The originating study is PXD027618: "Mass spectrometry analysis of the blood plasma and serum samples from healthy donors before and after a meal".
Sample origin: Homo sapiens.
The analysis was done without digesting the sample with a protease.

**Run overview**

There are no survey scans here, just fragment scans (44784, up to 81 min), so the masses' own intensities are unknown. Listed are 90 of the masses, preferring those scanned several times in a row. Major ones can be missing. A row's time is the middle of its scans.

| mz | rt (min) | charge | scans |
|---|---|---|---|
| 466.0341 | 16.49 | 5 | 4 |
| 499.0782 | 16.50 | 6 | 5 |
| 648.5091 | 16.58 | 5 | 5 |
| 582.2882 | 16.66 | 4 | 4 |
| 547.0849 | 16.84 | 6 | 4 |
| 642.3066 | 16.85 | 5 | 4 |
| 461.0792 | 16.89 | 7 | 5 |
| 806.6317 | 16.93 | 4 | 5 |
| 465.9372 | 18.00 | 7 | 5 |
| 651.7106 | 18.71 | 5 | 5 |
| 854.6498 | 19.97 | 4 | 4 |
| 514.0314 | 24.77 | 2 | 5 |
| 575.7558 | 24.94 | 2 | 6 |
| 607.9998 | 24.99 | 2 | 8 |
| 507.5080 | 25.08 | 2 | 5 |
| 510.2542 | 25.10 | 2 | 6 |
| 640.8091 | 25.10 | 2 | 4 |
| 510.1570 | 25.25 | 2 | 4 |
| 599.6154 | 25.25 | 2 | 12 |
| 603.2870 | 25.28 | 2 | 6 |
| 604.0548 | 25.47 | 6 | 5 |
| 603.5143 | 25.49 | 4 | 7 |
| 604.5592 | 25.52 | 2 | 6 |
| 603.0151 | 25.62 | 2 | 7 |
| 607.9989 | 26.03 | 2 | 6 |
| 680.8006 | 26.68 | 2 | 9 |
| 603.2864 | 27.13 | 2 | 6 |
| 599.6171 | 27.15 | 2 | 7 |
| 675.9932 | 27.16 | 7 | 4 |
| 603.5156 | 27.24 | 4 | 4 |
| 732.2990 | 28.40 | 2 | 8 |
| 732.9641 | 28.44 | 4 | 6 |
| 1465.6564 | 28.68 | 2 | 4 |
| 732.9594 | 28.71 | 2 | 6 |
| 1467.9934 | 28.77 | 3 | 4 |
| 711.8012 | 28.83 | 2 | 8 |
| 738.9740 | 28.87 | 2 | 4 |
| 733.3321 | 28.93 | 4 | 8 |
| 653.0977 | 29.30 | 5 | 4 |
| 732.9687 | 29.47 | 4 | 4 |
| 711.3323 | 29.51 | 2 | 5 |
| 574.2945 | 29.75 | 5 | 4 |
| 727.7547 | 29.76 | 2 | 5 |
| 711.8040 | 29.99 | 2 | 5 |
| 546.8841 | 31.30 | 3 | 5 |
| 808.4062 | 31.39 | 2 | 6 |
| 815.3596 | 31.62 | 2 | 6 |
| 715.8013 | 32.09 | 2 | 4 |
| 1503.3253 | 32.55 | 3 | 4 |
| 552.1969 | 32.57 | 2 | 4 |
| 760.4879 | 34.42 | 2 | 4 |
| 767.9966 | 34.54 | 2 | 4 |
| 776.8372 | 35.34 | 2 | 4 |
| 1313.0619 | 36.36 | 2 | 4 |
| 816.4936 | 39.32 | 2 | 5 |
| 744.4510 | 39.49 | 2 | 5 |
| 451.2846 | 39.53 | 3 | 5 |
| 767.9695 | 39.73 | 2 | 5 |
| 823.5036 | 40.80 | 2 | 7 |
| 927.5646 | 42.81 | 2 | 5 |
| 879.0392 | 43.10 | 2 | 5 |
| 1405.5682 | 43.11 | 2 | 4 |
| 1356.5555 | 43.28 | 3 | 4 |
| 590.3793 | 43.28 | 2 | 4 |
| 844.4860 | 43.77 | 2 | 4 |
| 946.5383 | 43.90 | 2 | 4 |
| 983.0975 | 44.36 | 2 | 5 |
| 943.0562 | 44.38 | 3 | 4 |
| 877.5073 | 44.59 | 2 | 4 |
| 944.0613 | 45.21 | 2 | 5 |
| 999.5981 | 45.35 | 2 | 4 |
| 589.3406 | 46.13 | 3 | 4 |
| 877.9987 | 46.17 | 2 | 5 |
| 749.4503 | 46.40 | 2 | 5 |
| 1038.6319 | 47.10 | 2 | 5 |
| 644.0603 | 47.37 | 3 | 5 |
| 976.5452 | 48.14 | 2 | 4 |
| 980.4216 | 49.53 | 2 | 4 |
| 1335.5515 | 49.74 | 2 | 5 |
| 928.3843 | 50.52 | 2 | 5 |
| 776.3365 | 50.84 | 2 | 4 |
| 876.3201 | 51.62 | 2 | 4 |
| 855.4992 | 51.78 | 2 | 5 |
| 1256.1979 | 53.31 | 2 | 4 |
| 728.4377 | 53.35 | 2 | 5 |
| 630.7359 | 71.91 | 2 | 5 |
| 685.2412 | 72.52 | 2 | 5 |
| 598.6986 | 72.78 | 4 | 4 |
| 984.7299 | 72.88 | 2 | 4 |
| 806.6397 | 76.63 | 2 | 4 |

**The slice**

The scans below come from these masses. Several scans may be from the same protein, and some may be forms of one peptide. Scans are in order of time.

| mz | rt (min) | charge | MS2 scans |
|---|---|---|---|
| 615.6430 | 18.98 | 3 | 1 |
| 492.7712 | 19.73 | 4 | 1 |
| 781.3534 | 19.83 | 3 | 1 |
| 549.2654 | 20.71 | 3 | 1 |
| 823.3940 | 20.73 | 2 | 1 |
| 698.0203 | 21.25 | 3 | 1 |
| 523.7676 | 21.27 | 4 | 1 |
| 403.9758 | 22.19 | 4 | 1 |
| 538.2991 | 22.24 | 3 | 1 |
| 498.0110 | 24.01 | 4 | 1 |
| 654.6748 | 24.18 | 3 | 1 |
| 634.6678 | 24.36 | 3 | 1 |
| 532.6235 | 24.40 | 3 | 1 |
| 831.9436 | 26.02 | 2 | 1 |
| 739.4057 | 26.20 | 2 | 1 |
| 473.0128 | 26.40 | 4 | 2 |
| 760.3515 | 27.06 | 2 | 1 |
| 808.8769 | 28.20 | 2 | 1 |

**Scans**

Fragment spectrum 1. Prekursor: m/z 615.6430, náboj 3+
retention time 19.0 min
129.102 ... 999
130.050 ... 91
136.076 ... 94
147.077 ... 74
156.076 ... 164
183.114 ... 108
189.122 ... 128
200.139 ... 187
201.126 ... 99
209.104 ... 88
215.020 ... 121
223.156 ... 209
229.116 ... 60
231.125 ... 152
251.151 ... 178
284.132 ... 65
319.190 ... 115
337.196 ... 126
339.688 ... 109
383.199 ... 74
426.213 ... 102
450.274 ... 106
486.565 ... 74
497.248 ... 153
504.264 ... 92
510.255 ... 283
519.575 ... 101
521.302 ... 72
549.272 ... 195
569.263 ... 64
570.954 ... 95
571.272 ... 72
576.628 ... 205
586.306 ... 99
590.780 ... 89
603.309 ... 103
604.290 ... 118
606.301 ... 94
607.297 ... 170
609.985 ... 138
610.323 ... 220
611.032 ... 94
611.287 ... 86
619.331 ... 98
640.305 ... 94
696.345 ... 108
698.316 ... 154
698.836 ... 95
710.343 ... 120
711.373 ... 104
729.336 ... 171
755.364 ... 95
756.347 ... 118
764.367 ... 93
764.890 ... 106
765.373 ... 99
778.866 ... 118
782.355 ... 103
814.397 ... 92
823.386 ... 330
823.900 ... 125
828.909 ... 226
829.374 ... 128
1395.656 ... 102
Fragment matches: 189.122 is y2, 1395.656 is y12, 698.316 is y12²⁺, 823.386 is y14²⁺, 200.139 is b2, 337.196 is b3, 450.274 is b4, 765.373 is b7, 383.199 is b7²⁺, 764.367 is b13²⁺, 828.909 is b14²⁺, 814.397 is y14-H2O²⁺, 183.114 is b2-NH3, 319.190 is b3-H2O, 755.364 is b13-H2O²⁺, 136.076 is immonium Y
Interpretation: AKHIAEDADRKYEEVA (strong, 90%)
From: Tropomyosin alpha-1 chain (TPM1, P09493)

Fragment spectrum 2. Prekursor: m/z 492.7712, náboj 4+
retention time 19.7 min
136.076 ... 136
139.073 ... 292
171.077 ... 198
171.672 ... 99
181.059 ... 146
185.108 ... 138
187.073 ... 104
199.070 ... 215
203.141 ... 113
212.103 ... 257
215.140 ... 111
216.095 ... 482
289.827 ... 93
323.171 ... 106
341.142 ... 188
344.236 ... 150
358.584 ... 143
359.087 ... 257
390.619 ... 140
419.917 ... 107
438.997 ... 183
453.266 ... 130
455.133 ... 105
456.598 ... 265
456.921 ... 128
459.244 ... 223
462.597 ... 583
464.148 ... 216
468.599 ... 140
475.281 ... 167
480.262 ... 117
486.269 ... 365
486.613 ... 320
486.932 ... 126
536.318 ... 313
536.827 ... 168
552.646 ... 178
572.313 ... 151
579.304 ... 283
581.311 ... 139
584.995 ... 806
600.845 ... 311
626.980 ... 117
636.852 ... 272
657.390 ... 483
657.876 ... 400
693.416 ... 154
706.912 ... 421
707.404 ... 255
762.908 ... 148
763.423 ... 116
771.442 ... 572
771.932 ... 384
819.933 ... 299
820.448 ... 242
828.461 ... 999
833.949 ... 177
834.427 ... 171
Fragment matches: 536.318 is y8²⁺, 600.845 is y9²⁺, 657.390 is y10²⁺, 706.912 is y11²⁺, 771.442 is y12²⁺, 828.461 is y13²⁺, 552.646 is y13³⁺, 584.995 is y14³⁺, 438.997 is y14⁴⁺, 216.095 is b2, 199.070 is b2-NH3, 341.142 is int PNE
Interpretation: TNPNEVLEKRNKIREQ (strong, 90%)
From: Gamma-adducin (ADD3, Q9UEY8)

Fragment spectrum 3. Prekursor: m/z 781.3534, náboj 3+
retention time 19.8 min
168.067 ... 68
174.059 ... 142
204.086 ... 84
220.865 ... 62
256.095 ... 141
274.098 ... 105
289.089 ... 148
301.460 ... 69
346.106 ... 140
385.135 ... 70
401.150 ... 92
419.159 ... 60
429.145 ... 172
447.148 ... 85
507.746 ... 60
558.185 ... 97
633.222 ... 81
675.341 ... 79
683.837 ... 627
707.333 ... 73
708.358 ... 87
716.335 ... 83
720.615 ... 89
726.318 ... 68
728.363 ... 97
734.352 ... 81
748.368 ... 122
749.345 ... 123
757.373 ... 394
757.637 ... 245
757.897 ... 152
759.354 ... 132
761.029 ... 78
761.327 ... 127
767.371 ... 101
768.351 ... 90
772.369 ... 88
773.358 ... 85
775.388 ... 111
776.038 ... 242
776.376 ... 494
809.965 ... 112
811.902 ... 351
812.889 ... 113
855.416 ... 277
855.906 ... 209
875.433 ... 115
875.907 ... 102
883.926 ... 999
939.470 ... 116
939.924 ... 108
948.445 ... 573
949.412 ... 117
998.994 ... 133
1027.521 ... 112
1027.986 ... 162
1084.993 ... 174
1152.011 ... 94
Fragment matches: 683.837 is y13²⁺, 776.376 is y15²⁺, 811.902 is y16²⁺, 855.416 is y17²⁺, 883.926 is y18²⁺, 948.445 is y19²⁺, 998.994 is y20²⁺, 1084.993 is y22²⁺, 174.059 is b1, 289.089 is b2, 346.106 is b3, 447.148 is b4, 633.222 is b6, 675.341 is y13-NH3²⁺, 767.371 is y15-H2O²⁺, 875.433 is y18-NH3²⁺, 939.924 is y19-NH3²⁺, 429.145 is b4-H2O, 558.185 is b5-H2O, 419.159 is a4
Interpretation: [Acetyl]-MDGTEGSAGQPGPAERSHRSSVS (strong, 90%)
From: FERM domain-containing protein 8 (FRMD8, Q9BZ67)

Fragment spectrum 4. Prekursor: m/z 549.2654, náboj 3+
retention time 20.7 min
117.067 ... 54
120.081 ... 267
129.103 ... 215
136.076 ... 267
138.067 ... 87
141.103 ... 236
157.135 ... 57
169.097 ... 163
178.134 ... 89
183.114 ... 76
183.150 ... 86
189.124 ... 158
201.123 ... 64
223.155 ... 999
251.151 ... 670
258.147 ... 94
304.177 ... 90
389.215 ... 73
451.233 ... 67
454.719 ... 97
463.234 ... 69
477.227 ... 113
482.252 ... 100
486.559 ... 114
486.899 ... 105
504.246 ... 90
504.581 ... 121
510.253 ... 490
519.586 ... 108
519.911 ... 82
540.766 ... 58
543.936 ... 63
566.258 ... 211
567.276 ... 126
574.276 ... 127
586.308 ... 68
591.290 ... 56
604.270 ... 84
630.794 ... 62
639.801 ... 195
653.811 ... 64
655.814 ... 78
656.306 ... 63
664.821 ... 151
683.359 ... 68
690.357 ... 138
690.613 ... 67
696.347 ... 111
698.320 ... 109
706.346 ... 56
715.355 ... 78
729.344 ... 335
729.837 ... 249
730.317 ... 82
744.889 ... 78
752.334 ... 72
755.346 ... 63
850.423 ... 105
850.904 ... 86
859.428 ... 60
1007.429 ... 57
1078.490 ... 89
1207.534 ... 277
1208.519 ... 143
Relative to scan 1, the neutral mass is about 199.13 Da lighter. Recurring here: that scan's y2 and y12²⁺. Moved by the same mass, divided by the ion's charge: that scan's b14²⁺ to 729.344 (b12²⁺ here).
Fragment matches: 189.124 is y2, 540.766 is y9²⁺, 698.320 is y12²⁺, 251.151 is b2, 451.233 is b4, 566.258 is b5, 752.334 is b7, 454.719 is b8²⁺, 664.821 is b11²⁺, 729.344 is b12²⁺, 653.811 is y11-H2O²⁺, 304.177 is b3-H2O, 510.253 is b9-NH3²⁺, 591.290 is b10-H2O²⁺, 655.814 is b11-H2O²⁺, 656.306 is b11-NH3²⁺, 223.155 is a2, 136.076 is immonium Y
Interpretation: HIAEDADRKYEEVA (very strong, 99%)
From: Tropomyosin alpha-1 chain (TPM1, P09493)

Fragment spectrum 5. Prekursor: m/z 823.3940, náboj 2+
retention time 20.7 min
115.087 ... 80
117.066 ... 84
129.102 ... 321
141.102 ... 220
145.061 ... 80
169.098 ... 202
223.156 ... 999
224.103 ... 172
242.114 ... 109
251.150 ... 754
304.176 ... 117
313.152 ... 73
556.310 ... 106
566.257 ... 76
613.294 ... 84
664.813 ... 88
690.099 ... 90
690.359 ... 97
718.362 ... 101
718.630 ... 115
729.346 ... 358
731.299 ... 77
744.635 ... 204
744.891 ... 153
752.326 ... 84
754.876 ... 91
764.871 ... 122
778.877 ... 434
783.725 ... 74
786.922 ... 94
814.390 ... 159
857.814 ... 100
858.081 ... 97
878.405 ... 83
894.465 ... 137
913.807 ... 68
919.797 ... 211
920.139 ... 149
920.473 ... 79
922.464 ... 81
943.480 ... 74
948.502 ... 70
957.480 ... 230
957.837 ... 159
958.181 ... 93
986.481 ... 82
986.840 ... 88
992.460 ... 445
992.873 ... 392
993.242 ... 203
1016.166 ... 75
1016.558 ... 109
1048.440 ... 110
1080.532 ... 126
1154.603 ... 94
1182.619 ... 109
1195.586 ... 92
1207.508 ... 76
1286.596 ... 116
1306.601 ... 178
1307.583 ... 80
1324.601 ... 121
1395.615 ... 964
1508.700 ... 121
The same neutral mass as scan 4, at another charge and at about the same time. Recurring here: scan 4's b2, b5, b7, b11²⁺ and b12²⁺.
Fragment matches: 894.465 is y7, 1080.532 is y9, 1324.601 is y11, 1395.615 is y12, 1508.700 is y13, 754.876 is y13²⁺, 251.150 is b2, 566.257 is b5, 752.326 is b7, 664.813 is b11²⁺, 729.346 is b12²⁺, 778.877 is b13²⁺, 992.460 is y8-NH3, 1306.601 is y11-H2O, 1307.583 is y11-NH3, 304.176 is b3-H2O, 223.156 is a2, 814.390 is p-H2O²⁺
Interpretation: HIAEDADRKYEEVA (very strong, 99%)
From: Tropomyosin alpha-1 chain (TPM1, P09493)

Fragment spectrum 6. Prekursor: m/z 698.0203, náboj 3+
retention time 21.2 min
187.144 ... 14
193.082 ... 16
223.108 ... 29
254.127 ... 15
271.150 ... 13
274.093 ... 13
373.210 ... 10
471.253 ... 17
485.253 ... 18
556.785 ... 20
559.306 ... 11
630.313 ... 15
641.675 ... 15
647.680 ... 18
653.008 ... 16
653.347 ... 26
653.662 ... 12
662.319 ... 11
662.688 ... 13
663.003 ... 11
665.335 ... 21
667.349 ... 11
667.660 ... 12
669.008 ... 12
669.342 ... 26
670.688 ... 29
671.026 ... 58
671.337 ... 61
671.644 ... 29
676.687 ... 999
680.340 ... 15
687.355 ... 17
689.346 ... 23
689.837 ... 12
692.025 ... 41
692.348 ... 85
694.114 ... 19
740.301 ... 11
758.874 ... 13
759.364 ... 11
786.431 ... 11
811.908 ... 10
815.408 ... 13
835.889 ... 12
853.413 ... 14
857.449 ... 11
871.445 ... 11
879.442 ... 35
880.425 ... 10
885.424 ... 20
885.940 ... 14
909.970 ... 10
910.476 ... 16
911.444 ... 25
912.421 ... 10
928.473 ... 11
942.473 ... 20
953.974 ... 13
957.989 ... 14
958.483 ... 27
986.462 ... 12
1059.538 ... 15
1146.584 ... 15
Fragment matches: 193.082 is y2, 559.306 is y6, 811.908 is y16²⁺, 911.444 is y18²⁺, 271.150 is b2, 669.342 is b7, 485.253 is b10²⁺, 254.127 is b2-NH3, 758.874 is b14-NH3²⁺, 835.889 is b16-NH3²⁺, 885.424 is b17-NH3²⁺, 676.687 is p-CH4SO³⁺, 692.025 is p-H2O³⁺, 692.348 is p-NH3³⁺
Interpretation: NRQAGAAGSRM[Oxidation]NFRPGVLSS (strong, 85%)
From: Inter-alpha-trypsin inhibitor heavy chain H4 (ITIH4, Q14624)

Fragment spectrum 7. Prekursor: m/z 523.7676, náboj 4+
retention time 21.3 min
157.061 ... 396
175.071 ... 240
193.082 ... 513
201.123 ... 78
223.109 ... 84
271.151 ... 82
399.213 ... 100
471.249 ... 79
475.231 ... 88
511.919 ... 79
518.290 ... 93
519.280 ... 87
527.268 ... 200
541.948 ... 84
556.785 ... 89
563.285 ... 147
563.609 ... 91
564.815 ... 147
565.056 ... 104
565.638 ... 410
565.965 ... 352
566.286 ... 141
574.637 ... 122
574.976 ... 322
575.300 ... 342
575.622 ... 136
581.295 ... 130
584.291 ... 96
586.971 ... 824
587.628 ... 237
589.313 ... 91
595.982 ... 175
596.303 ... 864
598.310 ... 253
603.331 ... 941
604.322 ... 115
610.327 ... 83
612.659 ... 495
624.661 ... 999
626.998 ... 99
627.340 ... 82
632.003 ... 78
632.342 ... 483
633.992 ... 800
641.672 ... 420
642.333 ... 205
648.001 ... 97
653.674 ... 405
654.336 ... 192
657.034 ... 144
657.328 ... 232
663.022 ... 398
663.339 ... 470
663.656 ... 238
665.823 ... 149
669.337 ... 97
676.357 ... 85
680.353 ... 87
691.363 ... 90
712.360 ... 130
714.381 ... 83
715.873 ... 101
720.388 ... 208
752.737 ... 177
Same neutral mass as scan 6, in a different charge state and at about the same time. Shared peaks include that scan's b2, b7 and y2.
Fragment matches: 193.082 is y2, 712.360 is y13²⁺, 271.151 is b2, 399.213 is b3, 527.268 is b5, 598.310 is b6, 669.337 is b7, 511.919 is b14³⁺, 563.285 is b16³⁺, 596.303 is b17³⁺, 633.992 is b18³⁺, 175.071 is y2-H2O
Interpretation: NRQAGAAGSRM[Oxidation]NFRPGVLSS (moderate, 65%) or NRQAGAAGSRMNFRP[Oxidation]GVLSS (very weak, 25%)
From: Inter-alpha-trypsin inhibitor heavy chain H4 (ITIH4, Q14624)

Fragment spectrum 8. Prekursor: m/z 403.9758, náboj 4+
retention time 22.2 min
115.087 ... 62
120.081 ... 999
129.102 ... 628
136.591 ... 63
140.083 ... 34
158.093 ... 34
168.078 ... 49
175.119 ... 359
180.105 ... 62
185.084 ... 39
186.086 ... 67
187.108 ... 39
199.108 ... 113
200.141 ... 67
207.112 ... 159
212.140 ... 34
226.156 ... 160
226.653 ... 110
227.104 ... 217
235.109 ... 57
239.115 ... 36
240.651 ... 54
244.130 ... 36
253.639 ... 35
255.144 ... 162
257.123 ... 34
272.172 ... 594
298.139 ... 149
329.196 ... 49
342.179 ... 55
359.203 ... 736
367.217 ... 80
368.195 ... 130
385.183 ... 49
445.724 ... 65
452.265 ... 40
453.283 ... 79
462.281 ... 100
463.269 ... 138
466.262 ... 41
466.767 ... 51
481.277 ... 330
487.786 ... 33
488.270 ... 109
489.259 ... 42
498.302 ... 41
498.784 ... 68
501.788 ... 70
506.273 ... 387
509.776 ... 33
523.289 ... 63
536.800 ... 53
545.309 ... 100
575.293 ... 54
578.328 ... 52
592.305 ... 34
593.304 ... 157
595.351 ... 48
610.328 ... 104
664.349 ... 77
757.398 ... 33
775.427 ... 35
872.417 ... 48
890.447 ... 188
Fragment matches: 175.119 is y1, 272.172 is y2, 136.591 is y2²⁺, 359.203 is y3, 180.105 is y3²⁺, 506.273 is y4, 253.639 is y4²⁺, 593.304 is y5, 664.349 is y6, 890.447 is y8, 445.724 is y8²⁺, 509.776 is y9²⁺, 186.086 is b2, 257.123 is b3, 498.302 is b5, 595.351 is b6, 255.144 is y2-NH3, 342.179 is y3-NH3, 488.270 is y4-H2O, 575.293 is y5-H2O, 872.417 is y8-H2O, 168.078 is b2-H2O, 239.115 is b3-H2O, 368.195 is b4-NH3, 481.277 is b5-NH3, 240.651 is b5-H2O²⁺, 578.328 is b6-NH3, 466.767 is b9-NH3²⁺, 501.788 is b10-H2O²⁺, 545.309 is b11-H2O²⁺, 158.093 is a2, 199.108 is int PE-CO, 200.141 is int AK, 207.112 is int SF-CO, 226.156 is int PK, 227.104 is int PE, 235.109 is int SF, 298.139 is int PEA, 523.289 is int PKPEA, 120.081 is immonium F
Interpretation: QGAKIPKPEASFSPR (very strong, 99%)
From: Inter-alpha-trypsin inhibitor heavy chain H4 (ITIH4, Q14624)

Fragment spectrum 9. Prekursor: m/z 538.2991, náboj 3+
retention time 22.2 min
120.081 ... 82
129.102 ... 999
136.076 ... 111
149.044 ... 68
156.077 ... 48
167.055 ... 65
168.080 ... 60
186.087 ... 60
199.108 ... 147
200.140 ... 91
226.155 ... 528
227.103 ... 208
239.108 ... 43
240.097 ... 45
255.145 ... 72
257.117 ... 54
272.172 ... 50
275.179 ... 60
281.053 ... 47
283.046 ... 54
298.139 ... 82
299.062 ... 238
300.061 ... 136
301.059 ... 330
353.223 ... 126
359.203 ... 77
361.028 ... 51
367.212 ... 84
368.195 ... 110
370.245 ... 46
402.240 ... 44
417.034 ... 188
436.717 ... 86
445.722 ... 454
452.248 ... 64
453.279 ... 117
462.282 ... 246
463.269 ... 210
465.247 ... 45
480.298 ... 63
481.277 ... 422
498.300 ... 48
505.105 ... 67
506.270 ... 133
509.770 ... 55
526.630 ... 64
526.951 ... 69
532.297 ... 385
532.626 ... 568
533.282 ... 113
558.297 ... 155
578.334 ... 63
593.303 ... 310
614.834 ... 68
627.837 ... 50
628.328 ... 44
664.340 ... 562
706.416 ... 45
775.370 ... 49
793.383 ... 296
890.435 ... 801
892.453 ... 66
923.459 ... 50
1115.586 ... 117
The same neutral mass as scan 8, in a different charge state and at about the same time. Shared peaks include that scan's y2, y3, y4, y5, y6, y8, y8²⁺ and y9²⁺.
Fragment matches: 272.172 is y2, 359.203 is y3, 506.270 is y4, 593.303 is y5, 664.340 is y6, 793.383 is y7, 890.435 is y8, 445.722 is y8²⁺, 509.770 is y9²⁺, 1115.586 is y10, 558.297 is y10²⁺, 614.834 is y11²⁺, 186.087 is b2, 498.300 is b5, 627.837 is b12²⁺, 255.145 is y2-NH3, 775.370 is y7-H2O, 436.717 is y8-H2O²⁺, 168.080 is b2-H2O, 240.097 is b3-NH3, 367.212 is b4-H2O, 368.195 is b4-NH3, 480.298 is b5-H2O, 481.277 is b5-NH3, 578.334 is b6-NH3, 706.416 is b7-NH3, 353.223 is b7-H2O²⁺, 402.240 is b8-NH3²⁺, 532.297 is p-H2O³⁺, 532.626 is p-NH3³⁺, 199.108 is int PE-CO, 200.140 is int AK, 226.155 is int PK, 227.103 is int PE, 298.139 is int PEA, 370.245 is int GAKI, 452.248 is int PKPE, 120.081 is immonium F
Interpretation: QGAKIPKPEASFSPR (very strong, 99%)
From: Inter-alpha-trypsin inhibitor heavy chain H4 (ITIH4, Q14624)

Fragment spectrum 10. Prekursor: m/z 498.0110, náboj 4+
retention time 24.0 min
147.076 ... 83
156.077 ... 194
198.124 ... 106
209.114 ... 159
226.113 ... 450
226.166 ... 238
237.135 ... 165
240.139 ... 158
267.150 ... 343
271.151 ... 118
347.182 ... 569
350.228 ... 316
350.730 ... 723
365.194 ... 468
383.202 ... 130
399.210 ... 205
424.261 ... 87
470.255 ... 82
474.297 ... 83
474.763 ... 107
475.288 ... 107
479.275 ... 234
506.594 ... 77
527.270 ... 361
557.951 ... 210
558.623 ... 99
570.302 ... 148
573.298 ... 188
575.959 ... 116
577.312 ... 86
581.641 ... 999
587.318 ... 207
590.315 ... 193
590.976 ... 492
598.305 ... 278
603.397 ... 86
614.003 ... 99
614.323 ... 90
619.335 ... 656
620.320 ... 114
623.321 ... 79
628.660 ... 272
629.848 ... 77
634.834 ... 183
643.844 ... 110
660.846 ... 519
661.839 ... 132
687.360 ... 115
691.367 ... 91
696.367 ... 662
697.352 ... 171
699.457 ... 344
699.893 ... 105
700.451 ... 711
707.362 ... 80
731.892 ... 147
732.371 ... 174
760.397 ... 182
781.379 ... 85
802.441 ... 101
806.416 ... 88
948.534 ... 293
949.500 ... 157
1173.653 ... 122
Fragment matches: 660.846 is y12²⁺, 696.367 is y13²⁺, 731.892 is y14²⁺, 760.397 is y15²⁺, 271.151 is b2, 399.210 is b3, 470.255 is b4, 527.270 is b5, 598.305 is b6, 506.594 is b14³⁺, 557.951 is b16³⁺, 590.976 is b17³⁺, 628.660 is b18³⁺, 623.321 is y11-H2O²⁺, 687.360 is y13-H2O²⁺
Interpretation: NRQAGAAGSRMNFRPGVLS (very strong, 99%)
From: Inter-alpha-trypsin inhibitor heavy chain H4 (ITIH4, Q14624)

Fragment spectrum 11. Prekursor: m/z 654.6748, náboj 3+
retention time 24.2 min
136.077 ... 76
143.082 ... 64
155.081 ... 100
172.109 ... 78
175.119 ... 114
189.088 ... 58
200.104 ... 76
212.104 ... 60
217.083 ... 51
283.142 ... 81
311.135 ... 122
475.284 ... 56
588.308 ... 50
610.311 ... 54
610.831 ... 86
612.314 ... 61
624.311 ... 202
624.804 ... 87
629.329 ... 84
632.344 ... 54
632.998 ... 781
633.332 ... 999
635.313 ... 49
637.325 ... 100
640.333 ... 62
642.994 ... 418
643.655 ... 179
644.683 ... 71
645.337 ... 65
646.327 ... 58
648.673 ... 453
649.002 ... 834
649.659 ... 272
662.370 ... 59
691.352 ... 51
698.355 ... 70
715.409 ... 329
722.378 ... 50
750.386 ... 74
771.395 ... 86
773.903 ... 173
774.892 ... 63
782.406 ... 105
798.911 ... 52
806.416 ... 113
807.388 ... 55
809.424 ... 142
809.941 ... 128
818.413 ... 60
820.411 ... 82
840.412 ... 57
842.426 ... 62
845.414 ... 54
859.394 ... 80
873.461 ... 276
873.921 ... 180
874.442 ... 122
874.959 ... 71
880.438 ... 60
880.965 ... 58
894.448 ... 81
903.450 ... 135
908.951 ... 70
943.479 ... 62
Fragment matches: 175.119 is y1, 715.409 is y7, 632.344 is y11²⁺, 782.406 is y14²⁺, 588.308 is y17³⁺, 200.104 is b2, 624.311 is b12²⁺, 894.448 is b18²⁺, 773.903 is y14-NH3²⁺, 809.424 is y15-NH3²⁺, 873.461 is y17-NH3²⁺, 908.951 is y18-NH3²⁺, 311.135 is b4-NH3, 798.911 is b16-NH3²⁺, 842.426 is b17-NH3²⁺, 172.109 is a2, 648.673 is p-H2O³⁺, 649.002 is p-NH3³⁺
Interpretation: QAGAAGSRMNFRPGVLSSR (strong, 90%)
From: Inter-alpha-trypsin inhibitor heavy chain H4 (ITIH4, Q14624)

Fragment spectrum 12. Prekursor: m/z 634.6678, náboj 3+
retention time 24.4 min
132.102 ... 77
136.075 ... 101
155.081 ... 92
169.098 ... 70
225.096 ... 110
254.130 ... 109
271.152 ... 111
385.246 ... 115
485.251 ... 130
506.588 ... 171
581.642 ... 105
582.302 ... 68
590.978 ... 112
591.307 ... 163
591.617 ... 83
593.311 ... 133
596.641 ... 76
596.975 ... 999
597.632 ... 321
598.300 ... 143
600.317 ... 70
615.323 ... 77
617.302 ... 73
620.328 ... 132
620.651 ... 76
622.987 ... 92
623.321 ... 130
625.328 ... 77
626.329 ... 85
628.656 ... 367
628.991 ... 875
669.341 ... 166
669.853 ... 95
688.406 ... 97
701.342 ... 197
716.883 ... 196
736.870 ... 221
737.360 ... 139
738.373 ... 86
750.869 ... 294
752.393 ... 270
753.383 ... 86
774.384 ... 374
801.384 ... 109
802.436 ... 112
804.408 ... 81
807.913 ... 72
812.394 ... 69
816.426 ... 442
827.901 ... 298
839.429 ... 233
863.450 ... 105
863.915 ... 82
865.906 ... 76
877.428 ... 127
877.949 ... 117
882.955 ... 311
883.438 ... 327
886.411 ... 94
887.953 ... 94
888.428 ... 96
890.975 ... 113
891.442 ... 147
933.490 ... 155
Relative to scan 10, the neutral mass is about 87.03 Da lighter. Shared peaks include that scan's b2 and b6. Shifted by that mass, divided by the ion's charge: scan 10's y15²⁺ to 716.883 (y14²⁺ here).
Fragment matches: 132.102 is y1, 385.246 is y4, 688.406 is y6, 933.490 is y8, 716.883 is y14²⁺, 752.393 is y15²⁺, 816.426 is y16²⁺, 271.152 is b2, 598.300 is b6, 669.341 is b7, 485.251 is b10²⁺, 807.913 is b15²⁺, 750.869 is b14-NH3²⁺, 827.901 is b16-NH3²⁺, 877.428 is b17-NH3²⁺, 628.656 is p-H2O³⁺, 628.991 is p-NH3³⁺
Interpretation: NRQAGAAGSRMNFRPGVL (very strong, 99%)
From: Inter-alpha-trypsin inhibitor heavy chain H4 (ITIH4, Q14624)

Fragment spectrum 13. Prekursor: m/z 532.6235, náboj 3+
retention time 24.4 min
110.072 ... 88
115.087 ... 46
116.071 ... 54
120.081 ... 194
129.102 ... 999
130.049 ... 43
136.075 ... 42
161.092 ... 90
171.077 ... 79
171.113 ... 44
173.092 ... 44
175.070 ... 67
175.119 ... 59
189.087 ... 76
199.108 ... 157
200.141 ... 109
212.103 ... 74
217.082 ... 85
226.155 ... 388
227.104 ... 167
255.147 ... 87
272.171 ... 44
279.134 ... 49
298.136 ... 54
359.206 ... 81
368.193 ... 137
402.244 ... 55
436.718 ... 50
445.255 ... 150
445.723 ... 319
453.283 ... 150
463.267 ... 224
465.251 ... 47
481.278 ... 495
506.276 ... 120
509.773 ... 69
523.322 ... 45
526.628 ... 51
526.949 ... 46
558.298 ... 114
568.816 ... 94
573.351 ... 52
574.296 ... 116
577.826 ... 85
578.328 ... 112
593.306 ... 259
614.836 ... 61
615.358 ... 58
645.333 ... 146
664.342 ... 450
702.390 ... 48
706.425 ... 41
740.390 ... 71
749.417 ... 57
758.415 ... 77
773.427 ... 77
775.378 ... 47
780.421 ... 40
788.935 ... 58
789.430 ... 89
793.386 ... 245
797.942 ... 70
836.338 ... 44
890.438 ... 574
Against scan 8, the neutral mass is about 17.03 Da lighter. Shared peaks include that scan's y2, y3, y4, y5, y6, y8, y8²⁺ and y9²⁺. Moved by the same mass: scan 8's b5 to 481.278, b6 to 578.328.
Fragment matches: 175.119 is y1, 272.171 is y2, 359.206 is y3, 506.276 is y4, 593.306 is y5, 664.342 is y6, 793.386 is y7, 890.438 is y8, 445.723 is y8²⁺, 509.773 is y9²⁺, 558.298 is y10²⁺, 614.836 is y11²⁺, 368.193 is b4, 481.278 is b5, 578.328 is b6, 706.425 is b7, 402.244 is b8²⁺, 255.147 is y2-NH3, 775.378 is y7-H2O, 436.718 is y8-H2O²⁺, 463.267 is b5-H2O, 212.103 is a3, 453.283 is a5, 526.628 is p-H2O³⁺, 526.949 is p-NH3³⁺, 199.108 is int PE-CO, 200.141 is int AK, 226.155 is int PK, 227.104 is int PE, 120.081 is immonium F
Interpretation: [Gln->pyro-Glu]-QGAKIPKPEASFSPR (very strong, 99%)
From: Inter-alpha-trypsin inhibitor heavy chain H4 (ITIH4, Q14624)

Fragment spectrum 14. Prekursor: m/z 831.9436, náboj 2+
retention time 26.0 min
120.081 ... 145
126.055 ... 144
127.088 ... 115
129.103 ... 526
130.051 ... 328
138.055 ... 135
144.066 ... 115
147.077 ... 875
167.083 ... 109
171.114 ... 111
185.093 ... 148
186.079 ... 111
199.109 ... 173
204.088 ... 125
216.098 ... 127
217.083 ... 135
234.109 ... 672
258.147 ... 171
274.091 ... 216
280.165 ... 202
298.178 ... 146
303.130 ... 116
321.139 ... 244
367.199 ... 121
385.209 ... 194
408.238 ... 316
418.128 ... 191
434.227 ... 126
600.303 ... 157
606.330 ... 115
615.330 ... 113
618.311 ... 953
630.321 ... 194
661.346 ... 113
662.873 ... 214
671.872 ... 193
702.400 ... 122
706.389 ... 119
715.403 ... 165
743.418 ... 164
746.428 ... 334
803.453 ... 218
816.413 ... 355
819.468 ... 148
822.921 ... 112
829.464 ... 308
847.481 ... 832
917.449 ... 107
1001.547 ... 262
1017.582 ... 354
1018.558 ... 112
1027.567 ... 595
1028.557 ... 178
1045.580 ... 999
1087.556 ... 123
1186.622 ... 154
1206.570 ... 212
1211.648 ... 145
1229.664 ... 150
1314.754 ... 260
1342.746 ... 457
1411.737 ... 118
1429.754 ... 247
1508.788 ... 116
Fragment matches: 147.077 is y1, 234.109 is y2, 321.139 is y3, 434.227 is y4, 618.311 is y6, 816.413 is y8, 917.449 is y9, 1411.737 is y14, 706.389 is y14²⁺, 1508.788 is y15, 408.238 is b4, 746.428 is b8, 847.481 is b9, 1045.580 is b11, 1229.664 is b13, 615.330 is b13²⁺, 1342.746 is b14, 671.872 is b14²⁺, 1429.754 is b15, 715.403 is b15²⁺, 130.051 is y1-NH3, 216.098 is y2-H2O, 217.083 is y2-NH3, 303.130 is y3-H2O, 600.303 is y6-H2O, 829.464 is b9-H2O, 1027.567 is b11-H2O, 1028.557 is b11-NH3, 1211.648 is b13-H2O, 606.330 is b13-H2O²⁺, 662.873 is b14-H2O²⁺, 127.088 is a2, 1017.582 is a11, 1314.754 is a14, 167.083 is int PS-H2O, 171.114 is int TP-CO, 185.093 is int PS, 199.109 is int TP, 280.165 is int PSL-H2O, 298.178 is int PSL, 385.209 is int PSLS
Interpretation: GPPRPGALTPTPSLSSQ (very strong, 99%)
From: Endothelial cell-selective adhesion molecule (ESAM, Q96AP7)

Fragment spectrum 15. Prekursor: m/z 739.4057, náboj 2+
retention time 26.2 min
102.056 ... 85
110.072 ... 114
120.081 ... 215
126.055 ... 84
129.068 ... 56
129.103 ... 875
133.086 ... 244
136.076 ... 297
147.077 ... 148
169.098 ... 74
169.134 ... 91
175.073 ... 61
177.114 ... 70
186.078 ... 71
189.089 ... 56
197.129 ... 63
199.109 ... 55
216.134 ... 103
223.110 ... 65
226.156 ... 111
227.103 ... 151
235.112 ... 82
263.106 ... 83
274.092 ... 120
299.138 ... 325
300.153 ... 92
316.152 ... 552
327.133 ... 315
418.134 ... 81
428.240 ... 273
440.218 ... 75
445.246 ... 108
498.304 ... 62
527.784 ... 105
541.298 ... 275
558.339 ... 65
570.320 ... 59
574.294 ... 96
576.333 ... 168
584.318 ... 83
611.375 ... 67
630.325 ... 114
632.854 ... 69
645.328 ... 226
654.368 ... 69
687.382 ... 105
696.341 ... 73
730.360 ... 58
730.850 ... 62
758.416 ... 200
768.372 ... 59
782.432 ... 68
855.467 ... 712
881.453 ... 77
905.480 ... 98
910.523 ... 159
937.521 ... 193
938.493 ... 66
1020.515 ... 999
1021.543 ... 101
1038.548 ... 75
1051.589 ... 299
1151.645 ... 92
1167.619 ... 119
Fragment matches: 316.152 is y3, 541.298 is y5, 910.523 is y9, 576.333 is y11²⁺, 327.133 is b2, 440.218 is b3, 696.341 is b6, 937.521 is b8, 299.138 is a2, 102.056 is immonium E, 136.076 is immonium Y
Interpretation: YYLQGAKIPKPEA (very strong, 98%)
From: Inter-alpha-trypsin inhibitor heavy chain H4 (ITIH4, Q14624)

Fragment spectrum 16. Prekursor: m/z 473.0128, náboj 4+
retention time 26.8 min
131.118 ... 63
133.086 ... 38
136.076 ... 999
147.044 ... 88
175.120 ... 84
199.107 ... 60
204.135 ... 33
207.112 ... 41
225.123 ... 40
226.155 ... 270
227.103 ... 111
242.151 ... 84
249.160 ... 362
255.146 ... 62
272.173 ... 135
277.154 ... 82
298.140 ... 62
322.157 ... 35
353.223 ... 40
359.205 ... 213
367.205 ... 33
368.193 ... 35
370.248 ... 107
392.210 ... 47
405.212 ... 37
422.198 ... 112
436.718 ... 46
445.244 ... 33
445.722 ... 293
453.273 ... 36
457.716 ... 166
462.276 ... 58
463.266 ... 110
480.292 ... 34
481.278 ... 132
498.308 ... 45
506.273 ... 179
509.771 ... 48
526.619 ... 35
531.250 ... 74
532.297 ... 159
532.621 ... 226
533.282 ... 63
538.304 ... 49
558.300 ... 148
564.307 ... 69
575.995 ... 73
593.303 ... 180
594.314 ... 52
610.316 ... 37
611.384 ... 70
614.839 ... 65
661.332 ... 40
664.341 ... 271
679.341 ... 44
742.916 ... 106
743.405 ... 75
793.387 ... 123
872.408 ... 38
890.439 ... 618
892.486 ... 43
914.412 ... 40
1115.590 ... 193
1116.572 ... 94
Against scan 9, this peptide measures about 276.15 Da heavier. The peaks in common include scan 9's y6, y7, y8, y8²⁺, y9²⁺, y10, y10²⁺ and y11²⁺.
Fragment matches: 175.120 is y1, 272.173 is y2, 359.205 is y3, 506.273 is y4, 593.303 is y5, 664.341 is y6, 793.387 is y7, 890.439 is y8, 445.722 is y8²⁺, 509.771 is y9²⁺, 1115.590 is y10, 558.300 is y10²⁺, 614.839 is y11²⁺, 742.916 is y14²⁺, 538.304 is y15³⁺, 575.995 is y16³⁺, 277.154 is b2, 405.212 is b3, 533.282 is b5, 255.146 is y2-NH3, 436.718 is y8-H2O²⁺, 249.160 is a2, 199.107 is int PE-CO, 226.155 is int PK, 227.103 is int PE, 242.151 is int LQ, 298.140 is int PEA, 370.248 is int GAKI, 136.076 is immonium Y
Interpretation: YLQGAKIPKPEASFSPR (very strong, 99%)
From: Inter-alpha-trypsin inhibitor heavy chain H4 (ITIH4, Q14624)

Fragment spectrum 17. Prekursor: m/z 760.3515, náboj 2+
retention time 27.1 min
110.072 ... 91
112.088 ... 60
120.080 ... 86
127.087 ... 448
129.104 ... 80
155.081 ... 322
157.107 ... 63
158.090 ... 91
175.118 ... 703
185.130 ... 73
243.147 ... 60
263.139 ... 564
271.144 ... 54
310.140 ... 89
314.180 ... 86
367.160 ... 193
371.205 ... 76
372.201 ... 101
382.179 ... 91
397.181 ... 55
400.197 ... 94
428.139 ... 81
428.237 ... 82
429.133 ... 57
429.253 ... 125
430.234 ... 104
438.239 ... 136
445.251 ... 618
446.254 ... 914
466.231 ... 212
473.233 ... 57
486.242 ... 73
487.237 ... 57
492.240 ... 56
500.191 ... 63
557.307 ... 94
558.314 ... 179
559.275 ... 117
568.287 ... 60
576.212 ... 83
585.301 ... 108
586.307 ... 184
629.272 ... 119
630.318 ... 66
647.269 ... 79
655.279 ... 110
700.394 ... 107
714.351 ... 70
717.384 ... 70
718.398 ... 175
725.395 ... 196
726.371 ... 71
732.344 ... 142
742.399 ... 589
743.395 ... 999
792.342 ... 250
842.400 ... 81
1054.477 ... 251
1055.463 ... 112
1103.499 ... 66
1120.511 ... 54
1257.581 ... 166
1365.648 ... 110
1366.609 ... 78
Fragment matches: 263.139 is y2, 400.197 is y3, 842.400 is y7, 1054.477 is y9, 1365.648 is y12, 155.081 is b2, 367.160 is b4, 466.231 is b5, 1120.511 is b11, 1257.581 is b12, 127.087 is a2, 438.239 is a5, 310.140 is int PPD, 110.072 is immonium H, 120.080 is immonium F
Interpretation: GPPDVPDHAAYHPF (strong, 90%)
From: Inter-alpha-trypsin inhibitor heavy chain H4 (ITIH4, Q14624)

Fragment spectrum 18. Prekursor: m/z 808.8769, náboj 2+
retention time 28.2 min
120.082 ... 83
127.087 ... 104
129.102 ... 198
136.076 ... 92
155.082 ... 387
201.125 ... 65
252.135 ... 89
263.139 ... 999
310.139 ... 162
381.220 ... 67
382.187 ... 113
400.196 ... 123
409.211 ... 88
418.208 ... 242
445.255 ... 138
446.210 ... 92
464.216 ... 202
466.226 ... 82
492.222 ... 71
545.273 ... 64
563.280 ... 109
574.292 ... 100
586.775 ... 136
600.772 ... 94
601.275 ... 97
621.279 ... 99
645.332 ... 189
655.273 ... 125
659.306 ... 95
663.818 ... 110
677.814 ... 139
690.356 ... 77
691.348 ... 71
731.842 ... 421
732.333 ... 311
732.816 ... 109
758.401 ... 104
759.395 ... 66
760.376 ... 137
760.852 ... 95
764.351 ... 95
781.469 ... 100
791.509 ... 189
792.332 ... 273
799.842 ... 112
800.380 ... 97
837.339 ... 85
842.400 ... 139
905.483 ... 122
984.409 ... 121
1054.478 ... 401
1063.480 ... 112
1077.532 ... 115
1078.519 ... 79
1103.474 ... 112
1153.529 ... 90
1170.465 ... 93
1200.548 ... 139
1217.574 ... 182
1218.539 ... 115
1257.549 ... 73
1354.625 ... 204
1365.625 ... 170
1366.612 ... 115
Against scan 17, the neutral mass is about 97.05 Da heavier. Shared peaks include scan 17's y2, y3, y7 and y12. Moved by the same mass: that scan's b2 to 252.135 (b3 here), b4 to 464.216 (b5 here), b5 to 563.280 (b6 here), b11 to 1217.574 (b12 here), b12 to 1354.625 (b13 here).
Fragment matches: 263.139 is y2, 400.196 is y3, 842.400 is y7, 1153.529 is y10, 1365.625 is y12, 731.842 is y13²⁺, 155.082 is b2, 252.135 is b3, 464.216 is b5, 563.280 is b6, 1054.478 is b11, 1217.574 is b12, 1354.625 is b13, 677.814 is b13²⁺, 382.187 is y3-H2O, 446.210 is b5-H2O, 545.273 is b6-H2O, 127.087 is a2, 800.380 is p-NH3²⁺, 310.139 is int PPD, 409.211 is int PPDV, 492.222 is int PDHAA, 120.082 is immonium F, 136.076 is immonium Y
Interpretation: PGPPDVPDHAAYHPF (very strong, 99%)
From: Inter-alpha-trypsin inhibitor heavy chain H4 (ITIH4, Q14624)

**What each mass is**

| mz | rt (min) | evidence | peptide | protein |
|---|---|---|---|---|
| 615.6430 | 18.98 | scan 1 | AKHIAEDADRKYEEVA | TPM1 |
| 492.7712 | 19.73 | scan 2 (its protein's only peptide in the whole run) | TNPNEVLEKRNKIREQ | ADD3 (rests on one peptide) |
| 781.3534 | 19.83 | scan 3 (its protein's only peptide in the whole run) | [Acetyl]-MDGTEGSAGQPGPAERSHRSSVS | FRMD8 (rests on one peptide) |
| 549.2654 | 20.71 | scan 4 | HIAEDADRKYEEVA | TPM1 |
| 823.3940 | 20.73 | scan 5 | HIAEDADRKYEEVA | TPM1 |
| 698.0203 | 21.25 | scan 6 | NRQAGAAGSRM[Oxidation]NFRPGVLSS | ITIH4 |
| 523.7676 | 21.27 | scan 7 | NRQAGAAGSRM[Oxidation]NFRPGVLSS (site uncertain) | ITIH4 |
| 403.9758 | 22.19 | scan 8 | QGAKIPKPEASFSPR | ITIH4 |
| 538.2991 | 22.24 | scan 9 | QGAKIPKPEASFSPR | ITIH4 |
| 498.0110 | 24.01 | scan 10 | NRQAGAAGSRMNFRPGVLS | ITIH4 |
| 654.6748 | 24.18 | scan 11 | QAGAAGSRMNFRPGVLSSR | ITIH4 |
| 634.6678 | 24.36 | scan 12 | NRQAGAAGSRMNFRPGVL | ITIH4 |
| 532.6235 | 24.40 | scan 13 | [Gln->pyro-Glu]-QGAKIPKPEASFSPR | ITIH4 |
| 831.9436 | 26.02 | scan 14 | GPPRPGALTPTPSLSSQ | ESAM |
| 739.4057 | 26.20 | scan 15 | YYLQGAKIPKPEA | ITIH4 |
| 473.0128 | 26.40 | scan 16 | YLQGAKIPKPEASFSPR | ITIH4 |
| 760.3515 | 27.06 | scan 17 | GPPDVPDHAAYHPF | ITIH4 |
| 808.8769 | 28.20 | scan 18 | PGPPDVPDHAAYHPF | ITIH4 |

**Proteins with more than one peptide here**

- Scans 1, 4 and 5: 2 peptides of Tropomyosin alpha-1 chain (TPM1, P09493). These scans cover residues 151-166 of its 284 residues.
- Scans 6, 7, 8, 9, 10, 11, 12, 13, 15, 16, 17 and 18: 9 peptides of Inter-alpha-trypsin inhibitor heavy chain H4 (ITIH4, Q14624). These scans cover residues 627-644, 648-668 and 673-687 of its 930 residues.